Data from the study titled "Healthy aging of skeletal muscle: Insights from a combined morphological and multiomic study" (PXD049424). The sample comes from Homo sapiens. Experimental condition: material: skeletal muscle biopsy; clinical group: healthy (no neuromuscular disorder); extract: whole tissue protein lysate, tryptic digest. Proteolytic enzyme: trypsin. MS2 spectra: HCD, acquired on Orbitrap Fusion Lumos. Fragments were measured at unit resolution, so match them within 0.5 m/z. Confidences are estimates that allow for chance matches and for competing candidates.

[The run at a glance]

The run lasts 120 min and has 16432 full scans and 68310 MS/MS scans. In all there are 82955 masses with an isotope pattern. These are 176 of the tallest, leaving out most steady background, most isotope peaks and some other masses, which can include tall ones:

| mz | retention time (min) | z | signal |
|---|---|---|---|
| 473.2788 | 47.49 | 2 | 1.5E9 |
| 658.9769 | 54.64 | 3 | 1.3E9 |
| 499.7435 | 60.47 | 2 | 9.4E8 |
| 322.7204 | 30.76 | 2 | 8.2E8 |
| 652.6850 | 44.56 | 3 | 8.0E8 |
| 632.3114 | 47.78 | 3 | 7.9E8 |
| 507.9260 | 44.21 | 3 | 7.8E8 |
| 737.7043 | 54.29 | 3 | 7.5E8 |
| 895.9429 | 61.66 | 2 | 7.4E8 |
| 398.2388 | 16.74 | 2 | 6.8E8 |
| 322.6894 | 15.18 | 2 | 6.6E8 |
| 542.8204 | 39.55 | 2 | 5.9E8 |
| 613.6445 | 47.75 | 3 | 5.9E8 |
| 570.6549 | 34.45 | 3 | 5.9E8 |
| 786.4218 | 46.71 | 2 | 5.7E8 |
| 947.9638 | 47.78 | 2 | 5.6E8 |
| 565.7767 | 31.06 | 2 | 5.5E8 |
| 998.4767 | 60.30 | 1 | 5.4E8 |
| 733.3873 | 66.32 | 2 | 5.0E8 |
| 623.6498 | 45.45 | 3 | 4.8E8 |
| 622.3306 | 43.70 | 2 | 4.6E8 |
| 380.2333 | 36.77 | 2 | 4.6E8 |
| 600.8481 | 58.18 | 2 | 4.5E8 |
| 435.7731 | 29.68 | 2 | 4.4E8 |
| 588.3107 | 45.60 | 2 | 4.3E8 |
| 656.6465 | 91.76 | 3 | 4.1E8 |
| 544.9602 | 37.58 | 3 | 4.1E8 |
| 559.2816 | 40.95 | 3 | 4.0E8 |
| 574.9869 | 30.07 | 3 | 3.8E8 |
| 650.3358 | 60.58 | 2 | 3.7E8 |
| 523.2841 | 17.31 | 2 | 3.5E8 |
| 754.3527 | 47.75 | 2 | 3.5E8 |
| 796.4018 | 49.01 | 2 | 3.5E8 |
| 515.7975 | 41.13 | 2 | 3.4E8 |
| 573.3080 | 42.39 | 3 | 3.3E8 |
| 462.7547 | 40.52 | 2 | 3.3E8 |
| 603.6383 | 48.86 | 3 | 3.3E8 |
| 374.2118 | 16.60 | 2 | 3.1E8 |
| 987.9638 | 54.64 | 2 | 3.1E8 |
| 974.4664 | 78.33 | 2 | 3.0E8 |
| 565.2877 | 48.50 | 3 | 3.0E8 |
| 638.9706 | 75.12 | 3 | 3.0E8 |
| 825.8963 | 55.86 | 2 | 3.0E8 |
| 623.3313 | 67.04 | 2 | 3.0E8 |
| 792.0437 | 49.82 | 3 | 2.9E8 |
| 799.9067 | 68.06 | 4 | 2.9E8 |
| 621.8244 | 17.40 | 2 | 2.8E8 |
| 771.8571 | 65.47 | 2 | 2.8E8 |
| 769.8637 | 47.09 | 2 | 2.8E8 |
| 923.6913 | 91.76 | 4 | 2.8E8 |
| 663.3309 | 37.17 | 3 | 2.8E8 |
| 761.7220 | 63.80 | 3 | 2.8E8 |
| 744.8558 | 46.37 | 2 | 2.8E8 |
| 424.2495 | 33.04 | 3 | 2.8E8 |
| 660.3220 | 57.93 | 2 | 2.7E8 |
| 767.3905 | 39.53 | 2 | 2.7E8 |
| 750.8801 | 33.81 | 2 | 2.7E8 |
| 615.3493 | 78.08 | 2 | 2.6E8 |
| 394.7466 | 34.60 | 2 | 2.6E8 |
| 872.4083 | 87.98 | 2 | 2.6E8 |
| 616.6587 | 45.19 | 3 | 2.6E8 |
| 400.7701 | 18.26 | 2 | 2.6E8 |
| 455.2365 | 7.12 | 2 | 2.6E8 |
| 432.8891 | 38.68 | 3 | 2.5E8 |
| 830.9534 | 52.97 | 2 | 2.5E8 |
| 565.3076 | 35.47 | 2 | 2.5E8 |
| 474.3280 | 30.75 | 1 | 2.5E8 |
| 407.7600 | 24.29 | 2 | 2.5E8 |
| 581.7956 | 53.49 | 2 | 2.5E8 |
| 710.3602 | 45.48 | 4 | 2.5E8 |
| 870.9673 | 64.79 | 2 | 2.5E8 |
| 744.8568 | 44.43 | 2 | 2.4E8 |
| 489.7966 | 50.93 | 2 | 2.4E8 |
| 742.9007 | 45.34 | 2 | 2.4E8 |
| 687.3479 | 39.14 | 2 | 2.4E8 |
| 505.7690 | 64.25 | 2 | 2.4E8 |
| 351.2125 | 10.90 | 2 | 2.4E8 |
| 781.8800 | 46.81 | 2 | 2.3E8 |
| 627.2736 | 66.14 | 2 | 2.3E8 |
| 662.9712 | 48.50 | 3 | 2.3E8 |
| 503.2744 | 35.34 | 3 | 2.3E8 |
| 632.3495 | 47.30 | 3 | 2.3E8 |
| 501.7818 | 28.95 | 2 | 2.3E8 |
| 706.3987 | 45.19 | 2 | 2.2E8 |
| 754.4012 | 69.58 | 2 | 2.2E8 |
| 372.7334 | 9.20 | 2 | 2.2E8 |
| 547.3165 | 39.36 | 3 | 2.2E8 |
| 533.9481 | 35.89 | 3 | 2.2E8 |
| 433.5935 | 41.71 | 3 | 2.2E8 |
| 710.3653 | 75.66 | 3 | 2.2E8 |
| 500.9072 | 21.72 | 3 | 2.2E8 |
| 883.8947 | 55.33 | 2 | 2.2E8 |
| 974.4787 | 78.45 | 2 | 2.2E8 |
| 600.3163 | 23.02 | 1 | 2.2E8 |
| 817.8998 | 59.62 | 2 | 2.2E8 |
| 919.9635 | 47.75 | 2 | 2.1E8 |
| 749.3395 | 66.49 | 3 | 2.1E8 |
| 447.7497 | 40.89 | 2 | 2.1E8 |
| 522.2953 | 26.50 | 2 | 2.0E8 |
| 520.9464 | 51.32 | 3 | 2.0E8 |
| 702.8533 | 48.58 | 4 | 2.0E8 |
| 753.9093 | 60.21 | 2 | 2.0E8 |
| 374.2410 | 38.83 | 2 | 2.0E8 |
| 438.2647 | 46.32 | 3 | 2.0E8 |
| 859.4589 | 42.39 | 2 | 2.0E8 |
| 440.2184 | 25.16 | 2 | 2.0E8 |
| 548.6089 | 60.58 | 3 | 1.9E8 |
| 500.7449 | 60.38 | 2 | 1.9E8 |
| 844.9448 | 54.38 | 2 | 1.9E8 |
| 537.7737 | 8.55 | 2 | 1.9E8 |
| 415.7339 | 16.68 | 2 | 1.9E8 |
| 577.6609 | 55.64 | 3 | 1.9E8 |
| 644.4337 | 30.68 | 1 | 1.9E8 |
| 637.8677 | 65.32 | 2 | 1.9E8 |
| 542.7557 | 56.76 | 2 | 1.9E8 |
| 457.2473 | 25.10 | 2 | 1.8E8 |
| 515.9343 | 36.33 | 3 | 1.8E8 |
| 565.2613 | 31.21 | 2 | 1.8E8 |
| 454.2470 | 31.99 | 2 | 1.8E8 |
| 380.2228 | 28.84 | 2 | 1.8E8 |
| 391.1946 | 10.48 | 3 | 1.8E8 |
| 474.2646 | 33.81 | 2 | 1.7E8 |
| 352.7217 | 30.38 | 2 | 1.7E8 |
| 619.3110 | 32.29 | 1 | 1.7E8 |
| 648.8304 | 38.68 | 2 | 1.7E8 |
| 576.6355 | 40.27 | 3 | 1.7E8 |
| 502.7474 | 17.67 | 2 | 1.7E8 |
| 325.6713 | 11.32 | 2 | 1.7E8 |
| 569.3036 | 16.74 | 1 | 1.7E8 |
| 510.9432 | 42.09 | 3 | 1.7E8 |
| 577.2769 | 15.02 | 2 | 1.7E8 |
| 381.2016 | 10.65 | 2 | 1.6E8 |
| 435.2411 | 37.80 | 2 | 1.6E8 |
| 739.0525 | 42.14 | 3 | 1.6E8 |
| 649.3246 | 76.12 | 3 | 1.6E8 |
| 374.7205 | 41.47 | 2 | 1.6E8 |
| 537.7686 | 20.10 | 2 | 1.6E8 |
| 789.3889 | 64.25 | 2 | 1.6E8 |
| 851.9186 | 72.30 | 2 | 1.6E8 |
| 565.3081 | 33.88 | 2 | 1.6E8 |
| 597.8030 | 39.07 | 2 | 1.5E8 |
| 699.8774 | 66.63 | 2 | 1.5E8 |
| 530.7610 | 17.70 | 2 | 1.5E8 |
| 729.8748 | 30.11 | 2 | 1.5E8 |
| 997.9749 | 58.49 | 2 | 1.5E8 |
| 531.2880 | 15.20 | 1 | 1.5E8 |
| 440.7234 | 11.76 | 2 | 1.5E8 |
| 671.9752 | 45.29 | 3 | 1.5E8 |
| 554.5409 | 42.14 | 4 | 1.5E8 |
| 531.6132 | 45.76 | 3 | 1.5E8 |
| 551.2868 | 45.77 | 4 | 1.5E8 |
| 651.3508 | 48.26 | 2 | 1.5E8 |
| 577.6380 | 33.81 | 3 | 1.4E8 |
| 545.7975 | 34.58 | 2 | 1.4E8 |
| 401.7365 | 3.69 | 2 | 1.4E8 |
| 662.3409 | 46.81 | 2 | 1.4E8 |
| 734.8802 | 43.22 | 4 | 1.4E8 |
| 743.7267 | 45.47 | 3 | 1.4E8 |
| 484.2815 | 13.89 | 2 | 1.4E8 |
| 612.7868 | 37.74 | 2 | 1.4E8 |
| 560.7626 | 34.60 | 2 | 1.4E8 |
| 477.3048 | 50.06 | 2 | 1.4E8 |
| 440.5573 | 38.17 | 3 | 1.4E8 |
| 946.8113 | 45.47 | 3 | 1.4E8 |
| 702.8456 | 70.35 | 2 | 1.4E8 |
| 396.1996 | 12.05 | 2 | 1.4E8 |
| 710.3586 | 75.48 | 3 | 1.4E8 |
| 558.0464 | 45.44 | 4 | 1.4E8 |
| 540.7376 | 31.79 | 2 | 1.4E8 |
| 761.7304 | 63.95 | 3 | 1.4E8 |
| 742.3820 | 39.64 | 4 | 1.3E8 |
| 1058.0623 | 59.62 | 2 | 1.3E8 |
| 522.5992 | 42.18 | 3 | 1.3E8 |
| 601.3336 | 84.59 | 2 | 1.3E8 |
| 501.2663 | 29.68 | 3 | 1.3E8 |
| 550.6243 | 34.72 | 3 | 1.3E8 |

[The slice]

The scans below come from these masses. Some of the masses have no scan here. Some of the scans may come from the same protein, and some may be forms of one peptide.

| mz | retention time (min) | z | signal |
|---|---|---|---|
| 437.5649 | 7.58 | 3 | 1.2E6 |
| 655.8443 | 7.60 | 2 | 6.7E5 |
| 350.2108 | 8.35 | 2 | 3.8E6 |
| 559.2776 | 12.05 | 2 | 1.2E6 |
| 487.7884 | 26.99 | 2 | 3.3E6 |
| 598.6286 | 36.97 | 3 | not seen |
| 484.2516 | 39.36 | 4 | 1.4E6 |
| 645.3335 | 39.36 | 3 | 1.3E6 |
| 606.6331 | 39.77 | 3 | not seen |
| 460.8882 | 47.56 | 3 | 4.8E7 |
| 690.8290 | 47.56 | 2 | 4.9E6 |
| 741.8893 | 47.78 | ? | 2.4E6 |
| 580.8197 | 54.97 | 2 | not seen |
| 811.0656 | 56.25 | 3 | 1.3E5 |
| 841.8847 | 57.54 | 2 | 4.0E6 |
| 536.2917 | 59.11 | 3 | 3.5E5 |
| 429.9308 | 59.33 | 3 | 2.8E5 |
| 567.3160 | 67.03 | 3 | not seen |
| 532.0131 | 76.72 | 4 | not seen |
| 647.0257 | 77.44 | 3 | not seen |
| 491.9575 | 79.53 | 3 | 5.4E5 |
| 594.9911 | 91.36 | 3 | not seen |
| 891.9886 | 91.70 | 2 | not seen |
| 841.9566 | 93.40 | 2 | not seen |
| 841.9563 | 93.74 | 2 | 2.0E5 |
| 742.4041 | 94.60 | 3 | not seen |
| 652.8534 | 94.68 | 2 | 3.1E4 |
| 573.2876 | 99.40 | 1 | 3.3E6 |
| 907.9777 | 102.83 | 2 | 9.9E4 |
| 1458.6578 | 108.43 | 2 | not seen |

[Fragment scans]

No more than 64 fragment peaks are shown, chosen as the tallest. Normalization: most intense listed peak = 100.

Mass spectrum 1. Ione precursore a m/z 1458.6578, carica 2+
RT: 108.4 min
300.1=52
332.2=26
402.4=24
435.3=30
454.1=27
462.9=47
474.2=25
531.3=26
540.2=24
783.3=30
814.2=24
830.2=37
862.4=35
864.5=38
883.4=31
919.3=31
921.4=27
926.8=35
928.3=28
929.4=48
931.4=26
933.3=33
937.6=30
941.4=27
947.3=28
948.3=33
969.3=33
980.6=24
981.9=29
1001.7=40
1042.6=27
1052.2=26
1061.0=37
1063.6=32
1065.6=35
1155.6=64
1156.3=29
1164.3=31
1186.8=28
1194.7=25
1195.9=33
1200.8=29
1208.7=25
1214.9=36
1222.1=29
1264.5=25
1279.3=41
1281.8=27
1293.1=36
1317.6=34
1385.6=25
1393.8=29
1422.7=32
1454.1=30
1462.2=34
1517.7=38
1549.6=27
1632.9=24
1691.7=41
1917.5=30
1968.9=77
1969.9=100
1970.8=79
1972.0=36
Putative IDs: no peptide assigned

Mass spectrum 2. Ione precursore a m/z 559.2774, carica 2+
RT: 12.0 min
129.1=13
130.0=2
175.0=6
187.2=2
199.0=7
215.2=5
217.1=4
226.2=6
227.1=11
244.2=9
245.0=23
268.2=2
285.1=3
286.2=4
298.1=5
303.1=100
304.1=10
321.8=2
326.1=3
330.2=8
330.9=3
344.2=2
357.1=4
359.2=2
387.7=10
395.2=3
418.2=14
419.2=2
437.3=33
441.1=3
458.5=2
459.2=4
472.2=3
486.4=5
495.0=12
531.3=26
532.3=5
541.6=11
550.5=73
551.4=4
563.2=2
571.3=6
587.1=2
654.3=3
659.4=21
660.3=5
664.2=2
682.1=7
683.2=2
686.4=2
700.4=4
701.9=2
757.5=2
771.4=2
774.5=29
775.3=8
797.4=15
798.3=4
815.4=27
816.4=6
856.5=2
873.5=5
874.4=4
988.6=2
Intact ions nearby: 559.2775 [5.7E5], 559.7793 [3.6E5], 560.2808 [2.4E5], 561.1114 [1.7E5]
Putative IDs:
  EDVDKLDQR (confidence 99%)
Fragment ions: 303.1 -> y2, 550.5 -> prec-H2O 2+, 437.3 -> y7 2+, 774.5 -> y6, 815.4 -> b7, 531.3 -> y4, 245.0 -> b2, 659.4 -> y5, 797.4 -> b7-H2O, 418.2 -> y3, 495.0 -> y8 2+, 227.1 -> b2-H2O, 387.7 -> y6 2+, 775.3 -> y6 iso1, 330.2 -> y5 2+, 816.4 -> b7 iso1, 175.0 -> y1, 873.5 -> y7, 660.3 -> y5 iso1, 532.3 -> y4 iso1, 286.2 -> y2-NH3, 700.4 -> b6, 459.2 -> b4, 217.1 -> a2, 441.1 -> b4-H2O, 326.1 -> b3-H2O, 344.2 -> b3, 419.2 -> y3 iso1

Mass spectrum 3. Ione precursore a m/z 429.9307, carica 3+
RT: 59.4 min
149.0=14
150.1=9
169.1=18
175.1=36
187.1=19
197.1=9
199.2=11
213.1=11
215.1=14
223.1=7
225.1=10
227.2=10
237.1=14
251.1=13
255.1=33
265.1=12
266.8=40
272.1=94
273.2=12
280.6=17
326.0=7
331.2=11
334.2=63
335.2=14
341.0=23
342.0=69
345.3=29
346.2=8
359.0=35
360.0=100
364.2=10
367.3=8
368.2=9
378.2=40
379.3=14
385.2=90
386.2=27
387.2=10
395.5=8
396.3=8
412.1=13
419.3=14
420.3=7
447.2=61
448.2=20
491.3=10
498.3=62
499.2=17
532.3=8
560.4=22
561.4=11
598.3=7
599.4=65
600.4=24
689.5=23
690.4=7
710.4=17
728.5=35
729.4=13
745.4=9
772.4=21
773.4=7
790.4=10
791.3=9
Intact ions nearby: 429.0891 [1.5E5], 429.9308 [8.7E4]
Putative IDs:
  PVHLLETLLPR (confidence 99%)
Fragment ions: 272.1 -> y2, 385.2 -> y3, 599.4 -> y5, 334.2 -> b3, 498.3 -> y4, 447.2 -> b4, 175.1 -> y1, 728.5 -> y6, 255.1 -> y2-NH3, 345.3 -> b6 2+, 386.2 -> y3 iso1, 600.4 -> y5 iso1, 560.4 -> b5, 772.4 -> b7-H2O, 448.2 -> b4 iso1, 169.1 -> a2, 280.6 -> b5 2+, 499.2 -> y4 iso1, 419.3 -> a4, 729.4 -> y6 iso1, 561.4 -> b5 iso1, 790.4 -> b7, 197.1 -> b2, 368.2 -> y3-NH3, 367.3 -> y3-H2O, 773.4 -> b7-H2O iso1

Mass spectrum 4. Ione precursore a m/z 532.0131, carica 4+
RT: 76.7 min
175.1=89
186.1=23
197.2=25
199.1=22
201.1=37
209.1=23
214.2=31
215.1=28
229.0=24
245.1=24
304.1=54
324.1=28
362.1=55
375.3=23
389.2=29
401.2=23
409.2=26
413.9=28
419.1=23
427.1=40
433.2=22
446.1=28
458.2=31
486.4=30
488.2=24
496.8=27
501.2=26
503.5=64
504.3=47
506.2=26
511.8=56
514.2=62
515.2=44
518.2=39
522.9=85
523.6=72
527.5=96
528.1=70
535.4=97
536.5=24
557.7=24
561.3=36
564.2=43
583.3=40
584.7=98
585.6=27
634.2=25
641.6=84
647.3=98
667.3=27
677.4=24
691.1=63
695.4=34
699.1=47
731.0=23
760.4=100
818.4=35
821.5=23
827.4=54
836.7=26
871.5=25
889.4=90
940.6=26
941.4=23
Putative IDs:
  QPDLFKDIVNM(+15.99)LMHHDR (confidence 95%)
  QPDLFKDIVNMLM(+15.99)HHDR (confidence 5%)
These differ only in where the modification sits.
Fragment ions for the first candidate: 584.7 -> y9 2+, 535.4 -> y8 2+, 527.5 -> prec-H2O 4+, 175.1 -> y1, 641.6 -> y10 2+, 699.1 -> y11 2+, 564.2 -> y4, 427.1 -> y3, 695.4 -> y5, 324.1 -> b3-NH3, 409.2 -> y3-H2O, 836.7 -> y13 2+, 634.2 -> y15 3+, 209.1 -> b2-NH3

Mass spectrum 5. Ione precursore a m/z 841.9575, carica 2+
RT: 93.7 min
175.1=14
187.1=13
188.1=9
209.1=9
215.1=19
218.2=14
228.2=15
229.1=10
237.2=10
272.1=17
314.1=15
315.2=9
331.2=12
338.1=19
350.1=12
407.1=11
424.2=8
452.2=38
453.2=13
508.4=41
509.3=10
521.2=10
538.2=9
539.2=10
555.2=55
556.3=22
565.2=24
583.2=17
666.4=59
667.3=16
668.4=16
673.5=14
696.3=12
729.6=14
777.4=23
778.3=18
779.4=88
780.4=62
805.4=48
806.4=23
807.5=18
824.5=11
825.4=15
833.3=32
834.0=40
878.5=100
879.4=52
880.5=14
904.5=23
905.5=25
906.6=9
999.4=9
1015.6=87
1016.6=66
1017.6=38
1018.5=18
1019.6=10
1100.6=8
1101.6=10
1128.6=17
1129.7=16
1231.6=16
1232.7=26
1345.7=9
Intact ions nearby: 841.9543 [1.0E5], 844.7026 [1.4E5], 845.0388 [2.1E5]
Putative IDs:
  [-17.0265]-QLLNCLHVITLYNR (confidence 90%)
Fragment ions: 878.5 -> y7, 779.4 -> y6, 1015.6 -> y8, 1016.6 -> y8 iso1, 666.4 -> y5, 555.2 -> b5, 879.4 -> y7 iso1, 805.4 -> b7, 508.4 -> y8 2+, 452.2 -> y3 or b4, 833.3 -> prec-H2O 2+, 565.2 -> y4, 806.4 -> b7 iso1, 904.5 -> b8, 777.4 -> a7 or y13-H2O 2+, 556.3 -> b5 iso1, 338.1 -> b3, 1128.6 -> y9, 272.1 -> y2-NH3, 1231.6 -> y10 or b11, 667.3 -> y5 iso1, 668.4 -> b6, 175.1 -> y1, 673.5 -> y11 2+, 1101.6 -> b10-NH3, 1345.7 -> y11, 538.2 -> b5-NH3, 999.4 -> b9-H2O, 1100.6 -> b10-H2O, 424.2 -> a4

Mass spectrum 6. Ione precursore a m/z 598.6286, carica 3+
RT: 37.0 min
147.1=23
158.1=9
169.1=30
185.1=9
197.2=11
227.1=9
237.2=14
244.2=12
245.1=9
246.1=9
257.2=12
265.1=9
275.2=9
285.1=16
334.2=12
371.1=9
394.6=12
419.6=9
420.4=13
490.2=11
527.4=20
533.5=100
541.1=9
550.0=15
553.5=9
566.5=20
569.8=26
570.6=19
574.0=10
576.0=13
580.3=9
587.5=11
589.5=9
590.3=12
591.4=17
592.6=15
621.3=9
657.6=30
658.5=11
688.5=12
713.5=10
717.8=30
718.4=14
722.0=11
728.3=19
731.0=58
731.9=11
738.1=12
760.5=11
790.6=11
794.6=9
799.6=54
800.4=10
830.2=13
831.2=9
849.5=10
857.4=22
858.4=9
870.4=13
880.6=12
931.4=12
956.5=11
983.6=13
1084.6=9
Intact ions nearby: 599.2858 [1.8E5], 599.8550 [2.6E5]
Putative IDs:
  PVHFYGHVEHTSQGAK (confidence 99%)
Fragment ions: 533.5 -> y14 3+ or b9 2+, 731.0 -> y13 2+, 799.6 -> y14 2+, 169.1 -> a2, 657.6 -> y12 2+, 147.1 -> y1, 857.4 -> y8, 728.3 -> y7, 591.4 -> y6, 576.0 -> y11 2+, 257.2 -> y3-H2O, 334.2 -> b3, 197.2 -> b2, 490.2 -> y5, 956.5 -> y9, 760.5 -> b13 2+, 858.4 -> y8 iso1, 275.2 -> y3

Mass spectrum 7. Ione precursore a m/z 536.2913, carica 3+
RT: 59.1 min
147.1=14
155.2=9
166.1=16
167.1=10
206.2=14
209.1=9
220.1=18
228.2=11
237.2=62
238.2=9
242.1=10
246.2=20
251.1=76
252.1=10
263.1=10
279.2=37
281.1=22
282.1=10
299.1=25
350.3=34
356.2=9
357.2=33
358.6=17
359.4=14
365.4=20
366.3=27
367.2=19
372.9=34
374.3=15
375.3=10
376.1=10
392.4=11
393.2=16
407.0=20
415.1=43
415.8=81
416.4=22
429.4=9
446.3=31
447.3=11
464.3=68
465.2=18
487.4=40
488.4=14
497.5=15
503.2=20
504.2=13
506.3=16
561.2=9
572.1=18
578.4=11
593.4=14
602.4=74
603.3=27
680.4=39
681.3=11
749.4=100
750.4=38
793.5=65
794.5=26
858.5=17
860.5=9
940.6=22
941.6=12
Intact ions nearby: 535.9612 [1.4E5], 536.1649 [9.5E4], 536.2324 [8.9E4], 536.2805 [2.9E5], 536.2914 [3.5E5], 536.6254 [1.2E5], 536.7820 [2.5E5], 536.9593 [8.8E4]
Putative IDs:
  VHINPN(-17.03)SLFDIQVK (confidence 70%)
Fragment ions: 749.4 -> y6, 602.4 -> y5, 464.3 -> b4, 237.2 -> b2, 487.4 -> y4, 750.4 -> y6 iso1, 350.3 -> b3, 357.2 -> y3-NH3, 446.3 -> b4-H2O, 603.3 -> y5 iso1, 246.2 -> y2, 465.2 -> b4 iso1, 858.5 -> b8, 374.3 -> y3, 488.4 -> y4 iso1, 147.1 -> y1, 228.2 -> y2-H2O, 209.1 -> a2, 561.2 -> b5 or b10 2+

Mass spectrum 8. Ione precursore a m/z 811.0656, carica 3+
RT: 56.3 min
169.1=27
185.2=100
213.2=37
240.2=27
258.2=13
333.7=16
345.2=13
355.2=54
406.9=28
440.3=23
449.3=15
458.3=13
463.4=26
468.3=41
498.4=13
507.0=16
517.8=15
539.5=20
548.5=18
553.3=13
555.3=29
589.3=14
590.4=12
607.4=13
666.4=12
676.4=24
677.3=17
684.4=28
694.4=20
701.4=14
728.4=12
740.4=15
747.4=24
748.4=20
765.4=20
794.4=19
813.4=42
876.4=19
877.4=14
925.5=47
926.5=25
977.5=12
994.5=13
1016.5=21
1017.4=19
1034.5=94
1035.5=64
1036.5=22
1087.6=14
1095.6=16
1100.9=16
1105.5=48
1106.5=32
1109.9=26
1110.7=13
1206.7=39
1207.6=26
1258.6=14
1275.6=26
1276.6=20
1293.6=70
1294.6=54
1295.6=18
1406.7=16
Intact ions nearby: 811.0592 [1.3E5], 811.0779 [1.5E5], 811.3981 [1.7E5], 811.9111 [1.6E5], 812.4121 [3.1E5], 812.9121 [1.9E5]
Putative IDs: none found

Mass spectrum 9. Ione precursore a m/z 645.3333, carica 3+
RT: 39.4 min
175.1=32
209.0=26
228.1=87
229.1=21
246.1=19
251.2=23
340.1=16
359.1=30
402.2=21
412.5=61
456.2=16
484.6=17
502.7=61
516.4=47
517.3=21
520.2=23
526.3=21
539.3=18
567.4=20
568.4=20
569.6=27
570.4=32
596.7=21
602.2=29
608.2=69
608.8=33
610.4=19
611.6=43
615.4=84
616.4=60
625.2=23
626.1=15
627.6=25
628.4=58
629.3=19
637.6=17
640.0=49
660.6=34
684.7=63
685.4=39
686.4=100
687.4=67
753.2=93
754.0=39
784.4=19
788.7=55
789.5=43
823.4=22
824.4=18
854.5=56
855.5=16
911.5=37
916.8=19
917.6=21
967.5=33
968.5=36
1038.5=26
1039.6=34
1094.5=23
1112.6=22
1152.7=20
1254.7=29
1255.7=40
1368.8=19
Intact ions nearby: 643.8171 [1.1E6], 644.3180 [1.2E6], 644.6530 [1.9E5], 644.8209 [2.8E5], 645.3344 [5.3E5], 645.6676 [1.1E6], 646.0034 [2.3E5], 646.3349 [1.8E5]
Putative IDs:
  INMAHLCIAGSHAVNGVAR (confidence 90%)
Fragment ions: 686.4 -> y7, 753.2 -> y15 2+, 228.1 -> b2, 615.4 -> y6, 684.7 -> y14 2+, 502.7 -> y15 3+, 412.5 -> y8 2+, 788.7 -> y16 2+, 516.4 -> y5, 660.6 -> b13 2+, 967.5 -> y10 or b9, 175.1 -> y1, 359.1 -> b3, 1254.7 -> y13, 1038.5 -> y11, 520.2 -> y11 2+ or y16-H2O 3+, 625.2 -> b12 2+, 823.4 -> y8, 517.3 -> y5 iso1, 526.3 -> y16 3+, 402.2 -> y4, 567.4 -> b5, 246.1 -> y2, 539.3 -> a5, 484.6 -> y10 2+ or b9 2+, 456.2 -> y9 2+

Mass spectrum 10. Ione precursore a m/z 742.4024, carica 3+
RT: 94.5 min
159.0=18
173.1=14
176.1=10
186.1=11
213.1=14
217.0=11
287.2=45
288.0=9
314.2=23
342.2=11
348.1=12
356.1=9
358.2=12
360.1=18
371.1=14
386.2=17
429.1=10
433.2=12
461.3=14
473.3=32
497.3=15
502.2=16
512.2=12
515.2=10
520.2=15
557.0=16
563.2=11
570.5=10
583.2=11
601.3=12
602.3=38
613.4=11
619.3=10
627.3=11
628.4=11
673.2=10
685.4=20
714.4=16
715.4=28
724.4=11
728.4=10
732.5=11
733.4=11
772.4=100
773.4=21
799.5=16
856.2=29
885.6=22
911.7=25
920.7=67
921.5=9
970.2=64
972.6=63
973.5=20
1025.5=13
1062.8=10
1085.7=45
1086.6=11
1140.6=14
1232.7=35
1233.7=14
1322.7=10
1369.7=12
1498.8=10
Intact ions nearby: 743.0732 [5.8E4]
Putative IDs:
  TGQVEIVEHFLSLGLEINAR (confidence 99%)
Fragment ions: 772.4 -> y7, 920.7 -> y16 2+, 970.2 -> y17 2+, 972.6 -> y9, 1085.7 -> y10, 287.2 -> b3, 602.3 -> y5, 1232.7 -> y11, 473.3 -> y4, 856.2 -> y15 2+, 715.4 -> y6, 911.7 -> y16-H2O 2+, 885.6 -> y8, 773.4 -> y7 iso1, 973.5 -> y9 iso1, 685.4 -> y12 2+, 159.0 -> b2, 360.1 -> y3, 386.2 -> b4, 799.5 -> y14 2+, 497.3 -> b9 2+ or b5-H2O, 1233.7 -> y11 iso1, 1140.6 -> b10, 1369.7 -> y12, 358.2 -> a4 or y6 2+, 342.2 -> y3-H2O, 627.3 -> b11 2+, 1086.6 -> y10 iso1, 1322.7 -> b12-H2O, 1498.8 -> y13, 515.2 -> b5, 1062.8 -> y19 2+

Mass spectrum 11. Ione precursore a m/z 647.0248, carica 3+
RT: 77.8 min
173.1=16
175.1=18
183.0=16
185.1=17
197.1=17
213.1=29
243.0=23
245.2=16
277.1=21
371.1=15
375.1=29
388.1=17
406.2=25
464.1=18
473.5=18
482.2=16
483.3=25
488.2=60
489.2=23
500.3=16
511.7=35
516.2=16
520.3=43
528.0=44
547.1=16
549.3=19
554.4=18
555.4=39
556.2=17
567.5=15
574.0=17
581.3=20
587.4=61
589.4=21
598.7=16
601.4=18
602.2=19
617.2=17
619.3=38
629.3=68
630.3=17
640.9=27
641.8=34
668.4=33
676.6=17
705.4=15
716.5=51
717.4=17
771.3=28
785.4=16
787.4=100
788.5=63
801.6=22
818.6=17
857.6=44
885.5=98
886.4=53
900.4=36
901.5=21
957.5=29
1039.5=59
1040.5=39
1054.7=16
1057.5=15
Putative IDs:
  RWLVLCNPGLAEVIAER (confidence 90%)
Fragment ions: 787.4 -> y7, 885.5 -> b7, 788.5 -> y7 iso1, 587.4 -> y5, 488.2 -> y4, 1039.5 -> b9, 886.4 -> b7 iso1, 716.5 -> y6, 528.0 -> y10 2+, 520.3 -> b9 2+, 1040.5 -> b9 iso1, 555.4 -> b4, 900.4 -> y8, 668.4 -> b5, 375.1 -> y3, 957.5 -> y9, 771.3 -> b6, 489.2 -> y4 iso1, 901.5 -> y8 iso1, 175.1 -> y1, 717.4 -> y6 iso1, 818.6 -> b15 2+, 1054.7 -> y10

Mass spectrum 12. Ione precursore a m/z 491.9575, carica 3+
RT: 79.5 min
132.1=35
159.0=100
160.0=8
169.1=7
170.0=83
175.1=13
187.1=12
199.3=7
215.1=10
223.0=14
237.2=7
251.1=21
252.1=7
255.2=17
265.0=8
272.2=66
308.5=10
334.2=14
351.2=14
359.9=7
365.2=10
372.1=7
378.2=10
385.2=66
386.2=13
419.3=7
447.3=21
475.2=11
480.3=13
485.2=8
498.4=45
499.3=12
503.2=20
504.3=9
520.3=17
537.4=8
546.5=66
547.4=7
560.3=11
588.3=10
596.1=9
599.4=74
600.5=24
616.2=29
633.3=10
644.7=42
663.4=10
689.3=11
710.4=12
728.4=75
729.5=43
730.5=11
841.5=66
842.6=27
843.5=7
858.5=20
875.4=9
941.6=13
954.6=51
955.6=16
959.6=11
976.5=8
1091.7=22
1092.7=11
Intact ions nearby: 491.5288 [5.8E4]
Against scan 3, this peptide measures about 186.08 Da heavier. Shared peaks include scan 3's y1, y2, y3, y4, y5 and y6. Moved by the same mass: scan 3's b3 to 520.3 (b4 here), b4 to 633.3 (b5 here), b7 to 976.5 (b8 here).
Putative IDs:
  WPVHLLETLLPR (confidence 99%)
Fragment ions: 159.0 -> immonium W, 728.4 -> y6, 599.4 -> y5, 272.2 -> y2, 546.5 -> y9 2+, 385.2 -> y3, 841.5 -> y7, 954.6 -> y8, 498.4 -> y4, 729.5 -> y6 iso1, 644.7 -> y11 2+, 842.6 -> y7 iso1, 600.5 -> y5 iso1, 1091.7 -> y9, 520.3 -> b4, 255.2 -> y2-NH3, 955.6 -> y8 iso1, 175.1 -> y1, 386.2 -> y3 iso1, 499.3 -> y4 iso1, 1092.7 -> y9 iso1, 633.3 -> b5, 596.1 -> y10 2+, 875.4 -> b7, 976.5 -> b8

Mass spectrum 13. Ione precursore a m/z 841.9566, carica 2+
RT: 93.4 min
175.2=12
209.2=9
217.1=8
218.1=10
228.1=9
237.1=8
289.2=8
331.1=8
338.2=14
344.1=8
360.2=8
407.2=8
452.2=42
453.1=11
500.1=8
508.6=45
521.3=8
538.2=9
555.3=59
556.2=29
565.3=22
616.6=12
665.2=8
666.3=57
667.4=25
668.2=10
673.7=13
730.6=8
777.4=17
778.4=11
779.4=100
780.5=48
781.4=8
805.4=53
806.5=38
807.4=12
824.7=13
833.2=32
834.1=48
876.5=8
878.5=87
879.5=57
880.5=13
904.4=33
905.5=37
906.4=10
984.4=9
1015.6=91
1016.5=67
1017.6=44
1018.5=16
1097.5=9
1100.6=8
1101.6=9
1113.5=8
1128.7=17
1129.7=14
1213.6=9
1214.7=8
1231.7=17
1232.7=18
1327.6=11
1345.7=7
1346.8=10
Same precursor as scan 5 and at about the same time. Recurring here: that scan's y4, y5, y6, y7, y8, y8 2+, y9 and y11.
Putative IDs:
  [-17.0265]-QLLNCLHVITLYNR (confidence 90%)
Fragment ions: 779.4 -> y6, 1015.6 -> y8, 878.5 -> y7, 1016.5 -> y8 iso1, 555.3 -> b5, 879.5 -> y7 iso1, 666.3 -> y5, 805.4 -> b7, 780.5 -> y6 iso1, 508.6 -> y8 2+, 452.2 -> y3, 904.4 -> b8, 833.2 -> prec-H2O 2+, 556.2 -> b5 iso1, 667.4 -> y5 iso1, 565.3 -> y4, 1231.7 -> y10 or b11, 1128.7 -> y9, 777.4 -> a7 or y13-H2O 2+, 338.2 -> b3, 1129.7 -> y9 iso1, 616.6 -> y10 2+ or b11 2+, 175.2 -> y1, 453.1 -> y3 iso1, 1327.6 -> y11-H2O, 1213.6 -> b11-H2O or y10-H2O, 538.2 -> b5-NH3, 1101.6 -> b10-NH3, 1100.6 -> b10-H2O, 289.2 -> y2, 1345.7 -> y11

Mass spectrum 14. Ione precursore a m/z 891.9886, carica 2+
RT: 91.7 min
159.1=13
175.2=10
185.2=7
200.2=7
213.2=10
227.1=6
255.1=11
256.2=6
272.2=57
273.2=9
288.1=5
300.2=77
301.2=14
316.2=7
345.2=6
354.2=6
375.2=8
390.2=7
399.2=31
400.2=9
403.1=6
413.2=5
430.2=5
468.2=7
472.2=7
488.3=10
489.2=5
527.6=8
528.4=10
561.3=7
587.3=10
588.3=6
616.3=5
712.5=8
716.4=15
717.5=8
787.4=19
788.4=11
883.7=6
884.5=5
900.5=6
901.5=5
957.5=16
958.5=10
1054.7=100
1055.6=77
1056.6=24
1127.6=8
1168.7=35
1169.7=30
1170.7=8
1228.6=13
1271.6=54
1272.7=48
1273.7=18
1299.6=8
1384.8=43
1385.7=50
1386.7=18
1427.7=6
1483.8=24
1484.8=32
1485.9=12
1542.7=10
Against scan 11, this peptide measures about 156.09 Da lighter. The peaks in common include that scan's y3, y4, y5, y6, y7, y8, y9 and y10. Shifted by that mass: scan 11's b4 to 399.2 (b3 here).
Putative IDs:
  WLVLCNPGLAEVIAER (confidence 90%)
Fragment ions: 1054.7 -> y10, 1055.6 -> y10 iso1, 300.2 -> b2, 272.2 -> a2, 1271.6 -> y12, 1272.7 -> y12 iso1, 1384.8 -> y13, 1168.7 -> y11, 399.2 -> b3, 1169.7 -> y11 iso1, 1483.8 -> y14, 787.4 -> y7, 957.5 -> y9, 716.4 -> y6, 788.4 -> y7 iso1, 488.3 -> y4, 958.5 -> y9 iso1, 175.2 -> y1, 587.3 -> y5, 400.2 -> b3 iso1, 717.5 -> y6 iso1, 375.2 -> y3, 712.5 -> b6-NH3, 900.5 -> y8

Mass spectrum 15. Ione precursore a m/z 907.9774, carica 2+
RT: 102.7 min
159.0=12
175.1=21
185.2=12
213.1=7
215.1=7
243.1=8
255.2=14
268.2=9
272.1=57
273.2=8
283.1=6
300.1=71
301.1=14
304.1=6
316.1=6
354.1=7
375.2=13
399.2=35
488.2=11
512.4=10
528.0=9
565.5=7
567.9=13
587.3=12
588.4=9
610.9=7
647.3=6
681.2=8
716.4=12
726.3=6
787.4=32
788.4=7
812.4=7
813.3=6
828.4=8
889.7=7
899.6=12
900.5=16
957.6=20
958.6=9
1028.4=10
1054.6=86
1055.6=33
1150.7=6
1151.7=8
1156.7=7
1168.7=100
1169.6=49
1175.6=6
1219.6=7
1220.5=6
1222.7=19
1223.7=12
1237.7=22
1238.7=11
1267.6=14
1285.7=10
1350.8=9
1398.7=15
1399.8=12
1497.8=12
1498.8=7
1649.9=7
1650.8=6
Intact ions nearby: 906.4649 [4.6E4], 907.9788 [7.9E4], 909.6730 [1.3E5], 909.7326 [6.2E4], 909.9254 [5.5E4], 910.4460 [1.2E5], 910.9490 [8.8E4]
Putative IDs:
  WLVLC[+31.9898]NPGLAEVIAER (confidence 40%)
Fragment ions: 1168.7 -> y11, 1054.6 -> y10, 300.1 -> b2, 272.1 -> a2, 1169.6 -> y11 iso1, 399.2 -> b3, 1055.6 -> y10 iso1, 787.4 -> y7, 175.1 -> y1, 957.6 -> y9, 900.5 -> y8, 1398.7 -> y13-H2O, 375.2 -> y3, 716.4 -> y6, 1497.8 -> y14-H2O, 1399.8 -> y13-H2O iso1, 587.3 -> y5, 488.2 -> y4, 1285.7 -> y12-H2O, 512.4 -> b4, 1028.4 -> b9, 528.0 -> y10 2+, 958.6 -> y9 iso1, 1151.7 -> y11-NH3, 788.4 -> y7 iso1, 1150.7 -> y11-H2O, 647.3 -> b5, 304.1 -> y2

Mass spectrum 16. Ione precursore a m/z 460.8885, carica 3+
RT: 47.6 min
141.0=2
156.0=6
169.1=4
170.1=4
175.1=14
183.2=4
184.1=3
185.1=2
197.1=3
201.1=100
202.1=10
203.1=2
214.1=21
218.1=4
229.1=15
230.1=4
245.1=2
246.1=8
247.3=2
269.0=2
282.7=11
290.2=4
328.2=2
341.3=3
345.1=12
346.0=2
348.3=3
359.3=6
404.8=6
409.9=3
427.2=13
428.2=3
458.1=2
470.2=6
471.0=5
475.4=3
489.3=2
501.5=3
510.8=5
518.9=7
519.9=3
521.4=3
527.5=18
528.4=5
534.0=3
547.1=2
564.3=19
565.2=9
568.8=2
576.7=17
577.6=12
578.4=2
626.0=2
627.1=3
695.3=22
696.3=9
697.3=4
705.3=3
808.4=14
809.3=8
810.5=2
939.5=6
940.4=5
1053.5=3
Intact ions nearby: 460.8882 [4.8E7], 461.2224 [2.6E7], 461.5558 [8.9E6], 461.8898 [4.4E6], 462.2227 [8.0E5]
Against scan 4, this peptide measures about 744.38 Da lighter. The peaks in common include that scan's y1, y3, y4 and y5.
Putative IDs:
  DIVNMLMHHDR (confidence 99%)
Fragment ions: 201.1 -> a2, 695.3 -> y5, 214.1 -> y3 2+, 564.3 -> y4, 527.5 -> y8 2+, 576.7 -> y9 2+, 229.1 -> b2, 808.4 -> y6, 175.1 -> y1, 427.2 -> y3, 282.7 -> y4 2+, 565.2 -> y4 iso1, 696.3 -> y5 iso1, 809.3 -> y6 iso1, 939.5 -> y7, 404.8 -> y6 2+, 470.2 -> y7 2+, 290.2 -> y2, 348.3 -> y5 2+, 1053.5 -> y8, 428.2 -> y3 iso1, 328.2 -> b3

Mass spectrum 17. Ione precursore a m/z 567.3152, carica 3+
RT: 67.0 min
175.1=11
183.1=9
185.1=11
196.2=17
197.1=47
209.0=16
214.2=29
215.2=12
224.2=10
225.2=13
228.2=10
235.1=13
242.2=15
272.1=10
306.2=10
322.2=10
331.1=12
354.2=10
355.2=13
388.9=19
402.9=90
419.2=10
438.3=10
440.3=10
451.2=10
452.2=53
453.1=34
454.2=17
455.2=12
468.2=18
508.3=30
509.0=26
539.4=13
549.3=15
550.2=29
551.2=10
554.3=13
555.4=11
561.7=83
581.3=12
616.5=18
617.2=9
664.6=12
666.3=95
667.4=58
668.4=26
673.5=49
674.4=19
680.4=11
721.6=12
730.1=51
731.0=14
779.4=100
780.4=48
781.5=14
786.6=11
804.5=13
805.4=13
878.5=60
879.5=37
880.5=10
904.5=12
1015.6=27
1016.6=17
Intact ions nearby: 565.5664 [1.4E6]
Against scan 5, the neutral mass is about 17.02 Da heavier. The peaks in common include scan 5's y1, y5, y6, y7, y8, y8 2+ and y11 2+. Moved by the same mass: that scan's b3 to 355.2.
Putative IDs:
  QLLNCLHVITLYNR (confidence 90%)
Fragment ions: 779.4 -> y6, 666.3 -> y5, 402.9 -> b7-H2O 2+, 878.5 -> y7, 452.2 -> y3, 730.1 -> y12 2+, 673.5 -> y11 2+, 780.4 -> y6 iso1, 879.5 -> y7 iso1, 508.3 -> y8 2+, 214.2 -> a2, 1015.6 -> y8, 1016.6 -> y8 iso1, 242.2 -> b2, 554.3 -> b5-H2O, 355.2 -> b3, 225.2 -> b2-NH3, 175.1 -> y1, 786.6 -> y13 2+, 224.2 -> b2-H2O, 272.1 -> y2-NH3

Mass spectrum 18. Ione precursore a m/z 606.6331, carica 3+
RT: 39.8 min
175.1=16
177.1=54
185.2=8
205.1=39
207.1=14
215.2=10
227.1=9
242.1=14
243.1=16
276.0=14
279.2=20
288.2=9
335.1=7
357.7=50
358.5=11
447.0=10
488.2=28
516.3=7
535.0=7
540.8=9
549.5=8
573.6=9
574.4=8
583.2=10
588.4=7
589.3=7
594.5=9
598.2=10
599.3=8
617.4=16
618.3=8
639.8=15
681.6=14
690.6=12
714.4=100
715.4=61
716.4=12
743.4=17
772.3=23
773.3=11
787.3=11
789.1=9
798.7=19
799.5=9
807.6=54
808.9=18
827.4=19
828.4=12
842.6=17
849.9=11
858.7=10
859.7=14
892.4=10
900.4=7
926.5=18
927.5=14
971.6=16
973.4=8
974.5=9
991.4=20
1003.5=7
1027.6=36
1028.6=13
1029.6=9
Putative IDs:
  TCAYTNHTVLPEALER (confidence 90%)
Fragment ions: 714.4 -> y6, 715.4 -> y6 iso1, 807.6 -> y14 2+, 177.1 -> a2, 357.7 -> y6 2+, 205.1 -> b2, 1027.6 -> y9, 488.2 -> y4, 772.3 -> y13 2+, 991.4 -> b9, 827.4 -> y7, 926.5 -> y8, 617.4 -> y5, 175.1 -> y1, 639.8 -> y11 2+, 276.0 -> b3, 1028.6 -> y9 iso1, 828.4 -> y7 iso1, 690.6 -> y12 2+, 892.4 -> b8, 447.0 -> b8 2+, 618.3 -> y5 iso1, 973.4 -> b9-H2O

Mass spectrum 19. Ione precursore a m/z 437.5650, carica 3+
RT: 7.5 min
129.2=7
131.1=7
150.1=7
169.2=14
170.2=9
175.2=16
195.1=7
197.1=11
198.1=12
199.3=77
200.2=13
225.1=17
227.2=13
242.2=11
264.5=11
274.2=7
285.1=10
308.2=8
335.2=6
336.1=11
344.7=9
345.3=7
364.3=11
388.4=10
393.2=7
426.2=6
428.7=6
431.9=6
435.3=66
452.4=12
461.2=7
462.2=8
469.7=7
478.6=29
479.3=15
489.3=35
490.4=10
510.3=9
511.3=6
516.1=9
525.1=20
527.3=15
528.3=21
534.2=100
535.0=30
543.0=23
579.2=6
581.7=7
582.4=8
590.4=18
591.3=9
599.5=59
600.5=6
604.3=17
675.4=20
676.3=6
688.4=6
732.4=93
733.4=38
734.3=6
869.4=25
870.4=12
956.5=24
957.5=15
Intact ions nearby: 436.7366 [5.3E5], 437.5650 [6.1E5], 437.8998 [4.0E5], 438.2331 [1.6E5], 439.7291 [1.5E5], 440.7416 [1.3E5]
Putative IDs:
  LLQSHGADTNVR (confidence 99%)
Fragment ions: 732.4 -> y7, 199.3 -> a2, 435.3 -> y8 2+, 599.5 -> y11 2+, 733.4 -> y7 iso1, 489.3 -> y4, 478.6 -> y9 2+, 869.4 -> y8, 956.5 -> y9, 543.0 -> y10 2+, 675.4 -> y6, 590.4 -> y11-H2O 2+, 604.3 -> y5, 175.2 -> y1, 957.5 -> y9 iso1, 227.2 -> b2, 870.4 -> y8 iso1, 490.4 -> y4 iso1, 388.4 -> y3, 510.3 -> b10-H2O 2+, 462.2 -> b9 2+, 274.2 -> y2, 345.3 -> b7-H2O 2+, 676.3 -> y6 iso1, 426.2 -> y8-H2O 2+

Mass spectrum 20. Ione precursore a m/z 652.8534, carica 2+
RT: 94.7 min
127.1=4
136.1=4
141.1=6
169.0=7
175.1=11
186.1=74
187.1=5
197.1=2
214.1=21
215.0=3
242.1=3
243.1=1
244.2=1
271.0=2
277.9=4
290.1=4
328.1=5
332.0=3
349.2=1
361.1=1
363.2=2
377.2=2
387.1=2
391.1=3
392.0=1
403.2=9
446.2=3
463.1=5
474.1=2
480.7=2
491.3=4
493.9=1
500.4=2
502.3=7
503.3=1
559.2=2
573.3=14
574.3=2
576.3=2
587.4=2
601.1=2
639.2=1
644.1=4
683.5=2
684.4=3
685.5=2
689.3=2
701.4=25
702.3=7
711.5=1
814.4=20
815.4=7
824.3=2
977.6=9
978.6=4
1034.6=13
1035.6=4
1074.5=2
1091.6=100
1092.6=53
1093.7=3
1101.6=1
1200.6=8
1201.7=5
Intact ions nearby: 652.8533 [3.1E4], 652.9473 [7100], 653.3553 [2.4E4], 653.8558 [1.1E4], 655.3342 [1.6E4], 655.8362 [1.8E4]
Putative IDs:
  NVGGYIQAVLDR (confidence 99%)
Fragment ions: 1091.6 -> y10, 186.1 -> a2, 1092.6 -> y10 iso1, 701.4 -> y6, 214.1 -> b2, 814.4 -> y7, 573.3 -> y5, 1034.6 -> y9, 175.1 -> y1, 977.6 -> y8, 403.2 -> y3, 815.4 -> y7 iso1, 702.3 -> y6 iso1, 502.3 -> y4, 463.1 -> a5, 328.1 -> b4, 1035.6 -> y9 iso1, 978.6 -> y8 iso1, 136.1 -> immonium Y, 290.1 -> y2, 491.3 -> b5, 684.4 -> y6-NH3, 1074.5 -> y10-NH3, 271.0 -> b3, 683.5 -> y6-H2O, 574.3 -> y5 iso1, 197.1 -> b2-NH3, 685.5 -> y6-NH3 iso1, 503.3 -> y4 iso1

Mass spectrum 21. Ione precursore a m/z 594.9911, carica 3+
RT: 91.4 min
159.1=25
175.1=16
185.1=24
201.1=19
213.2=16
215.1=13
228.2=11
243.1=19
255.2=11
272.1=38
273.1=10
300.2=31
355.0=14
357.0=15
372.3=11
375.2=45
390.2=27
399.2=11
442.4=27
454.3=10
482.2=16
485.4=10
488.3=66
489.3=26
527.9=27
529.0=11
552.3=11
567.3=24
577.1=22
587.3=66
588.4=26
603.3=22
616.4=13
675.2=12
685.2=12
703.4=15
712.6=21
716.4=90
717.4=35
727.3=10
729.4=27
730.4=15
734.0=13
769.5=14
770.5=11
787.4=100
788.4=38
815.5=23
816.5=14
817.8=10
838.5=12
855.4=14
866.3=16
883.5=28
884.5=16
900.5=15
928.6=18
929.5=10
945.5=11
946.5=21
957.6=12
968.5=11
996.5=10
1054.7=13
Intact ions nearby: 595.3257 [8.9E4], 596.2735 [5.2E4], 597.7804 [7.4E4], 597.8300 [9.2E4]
The same neutral mass as scan 14, in a different charge state and at about the same time. Shared peaks include that scan's y3, y4, y5, y6, y7, y8, y9 and y10.
Putative IDs:
  WLVLCNPGLAEVIAER (confidence 90%)
Fragment ions: 787.4 -> y7, 716.4 -> y6, 488.3 -> y4, 587.3 -> y5, 375.2 -> y3, 272.1 -> a2, 788.4 -> y7 iso1, 717.4 -> y6 iso1, 300.2 -> b2, 883.5 -> b8, 527.9 -> y10 2+, 729.4 -> b6, 588.4 -> y5 iso1, 489.3 -> y4 iso1, 159.1 -> immonium W, 884.5 -> b8 iso1, 175.1 -> y1, 730.4 -> b6 iso1, 900.5 -> y8, 1054.7 -> y10, 957.6 -> y9, 399.2 -> b3, 996.5 -> b9

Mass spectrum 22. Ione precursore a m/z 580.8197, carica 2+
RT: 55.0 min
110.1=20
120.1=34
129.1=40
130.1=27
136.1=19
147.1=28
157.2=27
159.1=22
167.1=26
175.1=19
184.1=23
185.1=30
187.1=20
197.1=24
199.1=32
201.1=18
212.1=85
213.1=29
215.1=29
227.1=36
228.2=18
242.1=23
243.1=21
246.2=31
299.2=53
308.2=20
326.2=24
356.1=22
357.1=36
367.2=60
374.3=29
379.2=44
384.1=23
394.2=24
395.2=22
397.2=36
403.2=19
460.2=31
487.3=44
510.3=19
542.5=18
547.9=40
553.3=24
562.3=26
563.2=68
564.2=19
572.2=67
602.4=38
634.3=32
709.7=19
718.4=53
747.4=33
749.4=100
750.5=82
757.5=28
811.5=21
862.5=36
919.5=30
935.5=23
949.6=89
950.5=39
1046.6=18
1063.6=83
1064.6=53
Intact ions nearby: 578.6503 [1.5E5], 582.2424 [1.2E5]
Putative IDs:
  PNSLFDIQVK (confidence 99%)
Fragment ions: 749.4 -> y6, 949.6 -> y8, 212.1 -> b2, 1063.6 -> y9, 572.2 -> prec-H2O 2+, 299.2 -> b3, 1064.6 -> y9 iso1, 487.3 -> y4, 129.1 -> y1-H2O, 950.5 -> y8 iso1, 602.4 -> y5, 862.5 -> y7, 120.1 -> immonium F, 246.2 -> y2, 374.3 -> y3, 147.1 -> y1, 394.2 -> b4-H2O, 184.1 -> a2, 1046.6 -> y9-NH3

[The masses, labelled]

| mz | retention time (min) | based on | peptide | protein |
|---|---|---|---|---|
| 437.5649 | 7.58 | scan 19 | LLQSHGADTNVR | ANKRD2 |
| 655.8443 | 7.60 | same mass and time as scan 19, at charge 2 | LLQSHGADTNVR | ANKRD2 |
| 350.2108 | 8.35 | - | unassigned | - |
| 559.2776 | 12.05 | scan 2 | EDVDKLDQR | PYGM |
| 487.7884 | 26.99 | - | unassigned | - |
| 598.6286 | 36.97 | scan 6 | PVHFYGHVEHTSQGAK | PYGM |
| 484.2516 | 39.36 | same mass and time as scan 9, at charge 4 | INMAHLCIAGSHAVNGVAR | PYGM |
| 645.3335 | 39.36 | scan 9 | INMAHLCIAGSHAVNGVAR | PYGM |
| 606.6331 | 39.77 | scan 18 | TCAYTNHTVLPEALER | PYGM (or a close relative) |
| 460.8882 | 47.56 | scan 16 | DIVNMLMHHDR | PYGM (or a close relative) |
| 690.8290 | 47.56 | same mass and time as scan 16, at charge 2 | DIVNMLMHHDR | PYGM (or a close relative) |
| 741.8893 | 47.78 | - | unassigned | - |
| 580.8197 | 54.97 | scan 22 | PNSLFDIQVK | PYGM |
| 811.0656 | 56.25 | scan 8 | unassigned | - |
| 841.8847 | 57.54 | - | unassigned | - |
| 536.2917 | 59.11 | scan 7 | VHINPN(-17.03)SLFDIQVK (uncertain) | PYGM, if the peptide is right |
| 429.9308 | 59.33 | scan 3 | PVHLLETLLPR | PYGM |
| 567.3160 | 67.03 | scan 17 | QLLNCLHVITLYNR | PYGM |
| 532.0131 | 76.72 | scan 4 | QPDLFKDIVNM(+15.99)LMHHDR (site uncertain) | PYGM |
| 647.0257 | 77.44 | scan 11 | RWLVLCNPGLAEVIAER | PYGM |
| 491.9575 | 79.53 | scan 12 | WPVHLLETLLPR | PYGM |
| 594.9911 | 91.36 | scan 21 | WLVLCNPGLAEVIAER | PYGM |
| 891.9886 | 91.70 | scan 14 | WLVLCNPGLAEVIAER | PYGM |
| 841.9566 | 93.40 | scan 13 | [-17.0265]-QLLNCLHVITLYNR | PYGM |
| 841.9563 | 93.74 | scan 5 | [-17.0265]-QLLNCLHVITLYNR | PYGM |
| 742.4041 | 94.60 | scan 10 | TGQVEIVEHFLSLGLEINAR | ANKRD2 |
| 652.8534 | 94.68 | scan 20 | NVGGYIQAVLDR | PYGM |
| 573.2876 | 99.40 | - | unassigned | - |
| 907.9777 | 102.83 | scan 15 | WLVLC[+31.9898]NPGLAEVIAER (only a guess) | PYGM, if the peptide is right |
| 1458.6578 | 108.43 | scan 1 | unassigned | - |

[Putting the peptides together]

- Scans 2, 3, 4, 5, 6, 9, 11, 12, 13, 14, 16, 17, 18, 20, 21 and 22: 13 peptides of Glycogen phosphorylase, muscle form (PYGM, P11217). These scans cover residues 200-215, 259-270, 372-399, 440-458, 491-507, 560-569, 577-590, 717-725 and 755-771 of its 842 residues. 2 of the peptides could also come from a close relative. Scans 7 and 15 may belong here too.
- Scans 10 and 19: 2 peptides of Ankyrin repeat domain-containing protein 2 (ANKRD2, Q9GZV1). These scans cover residues 232-243 and 257-276 of its 360 residues.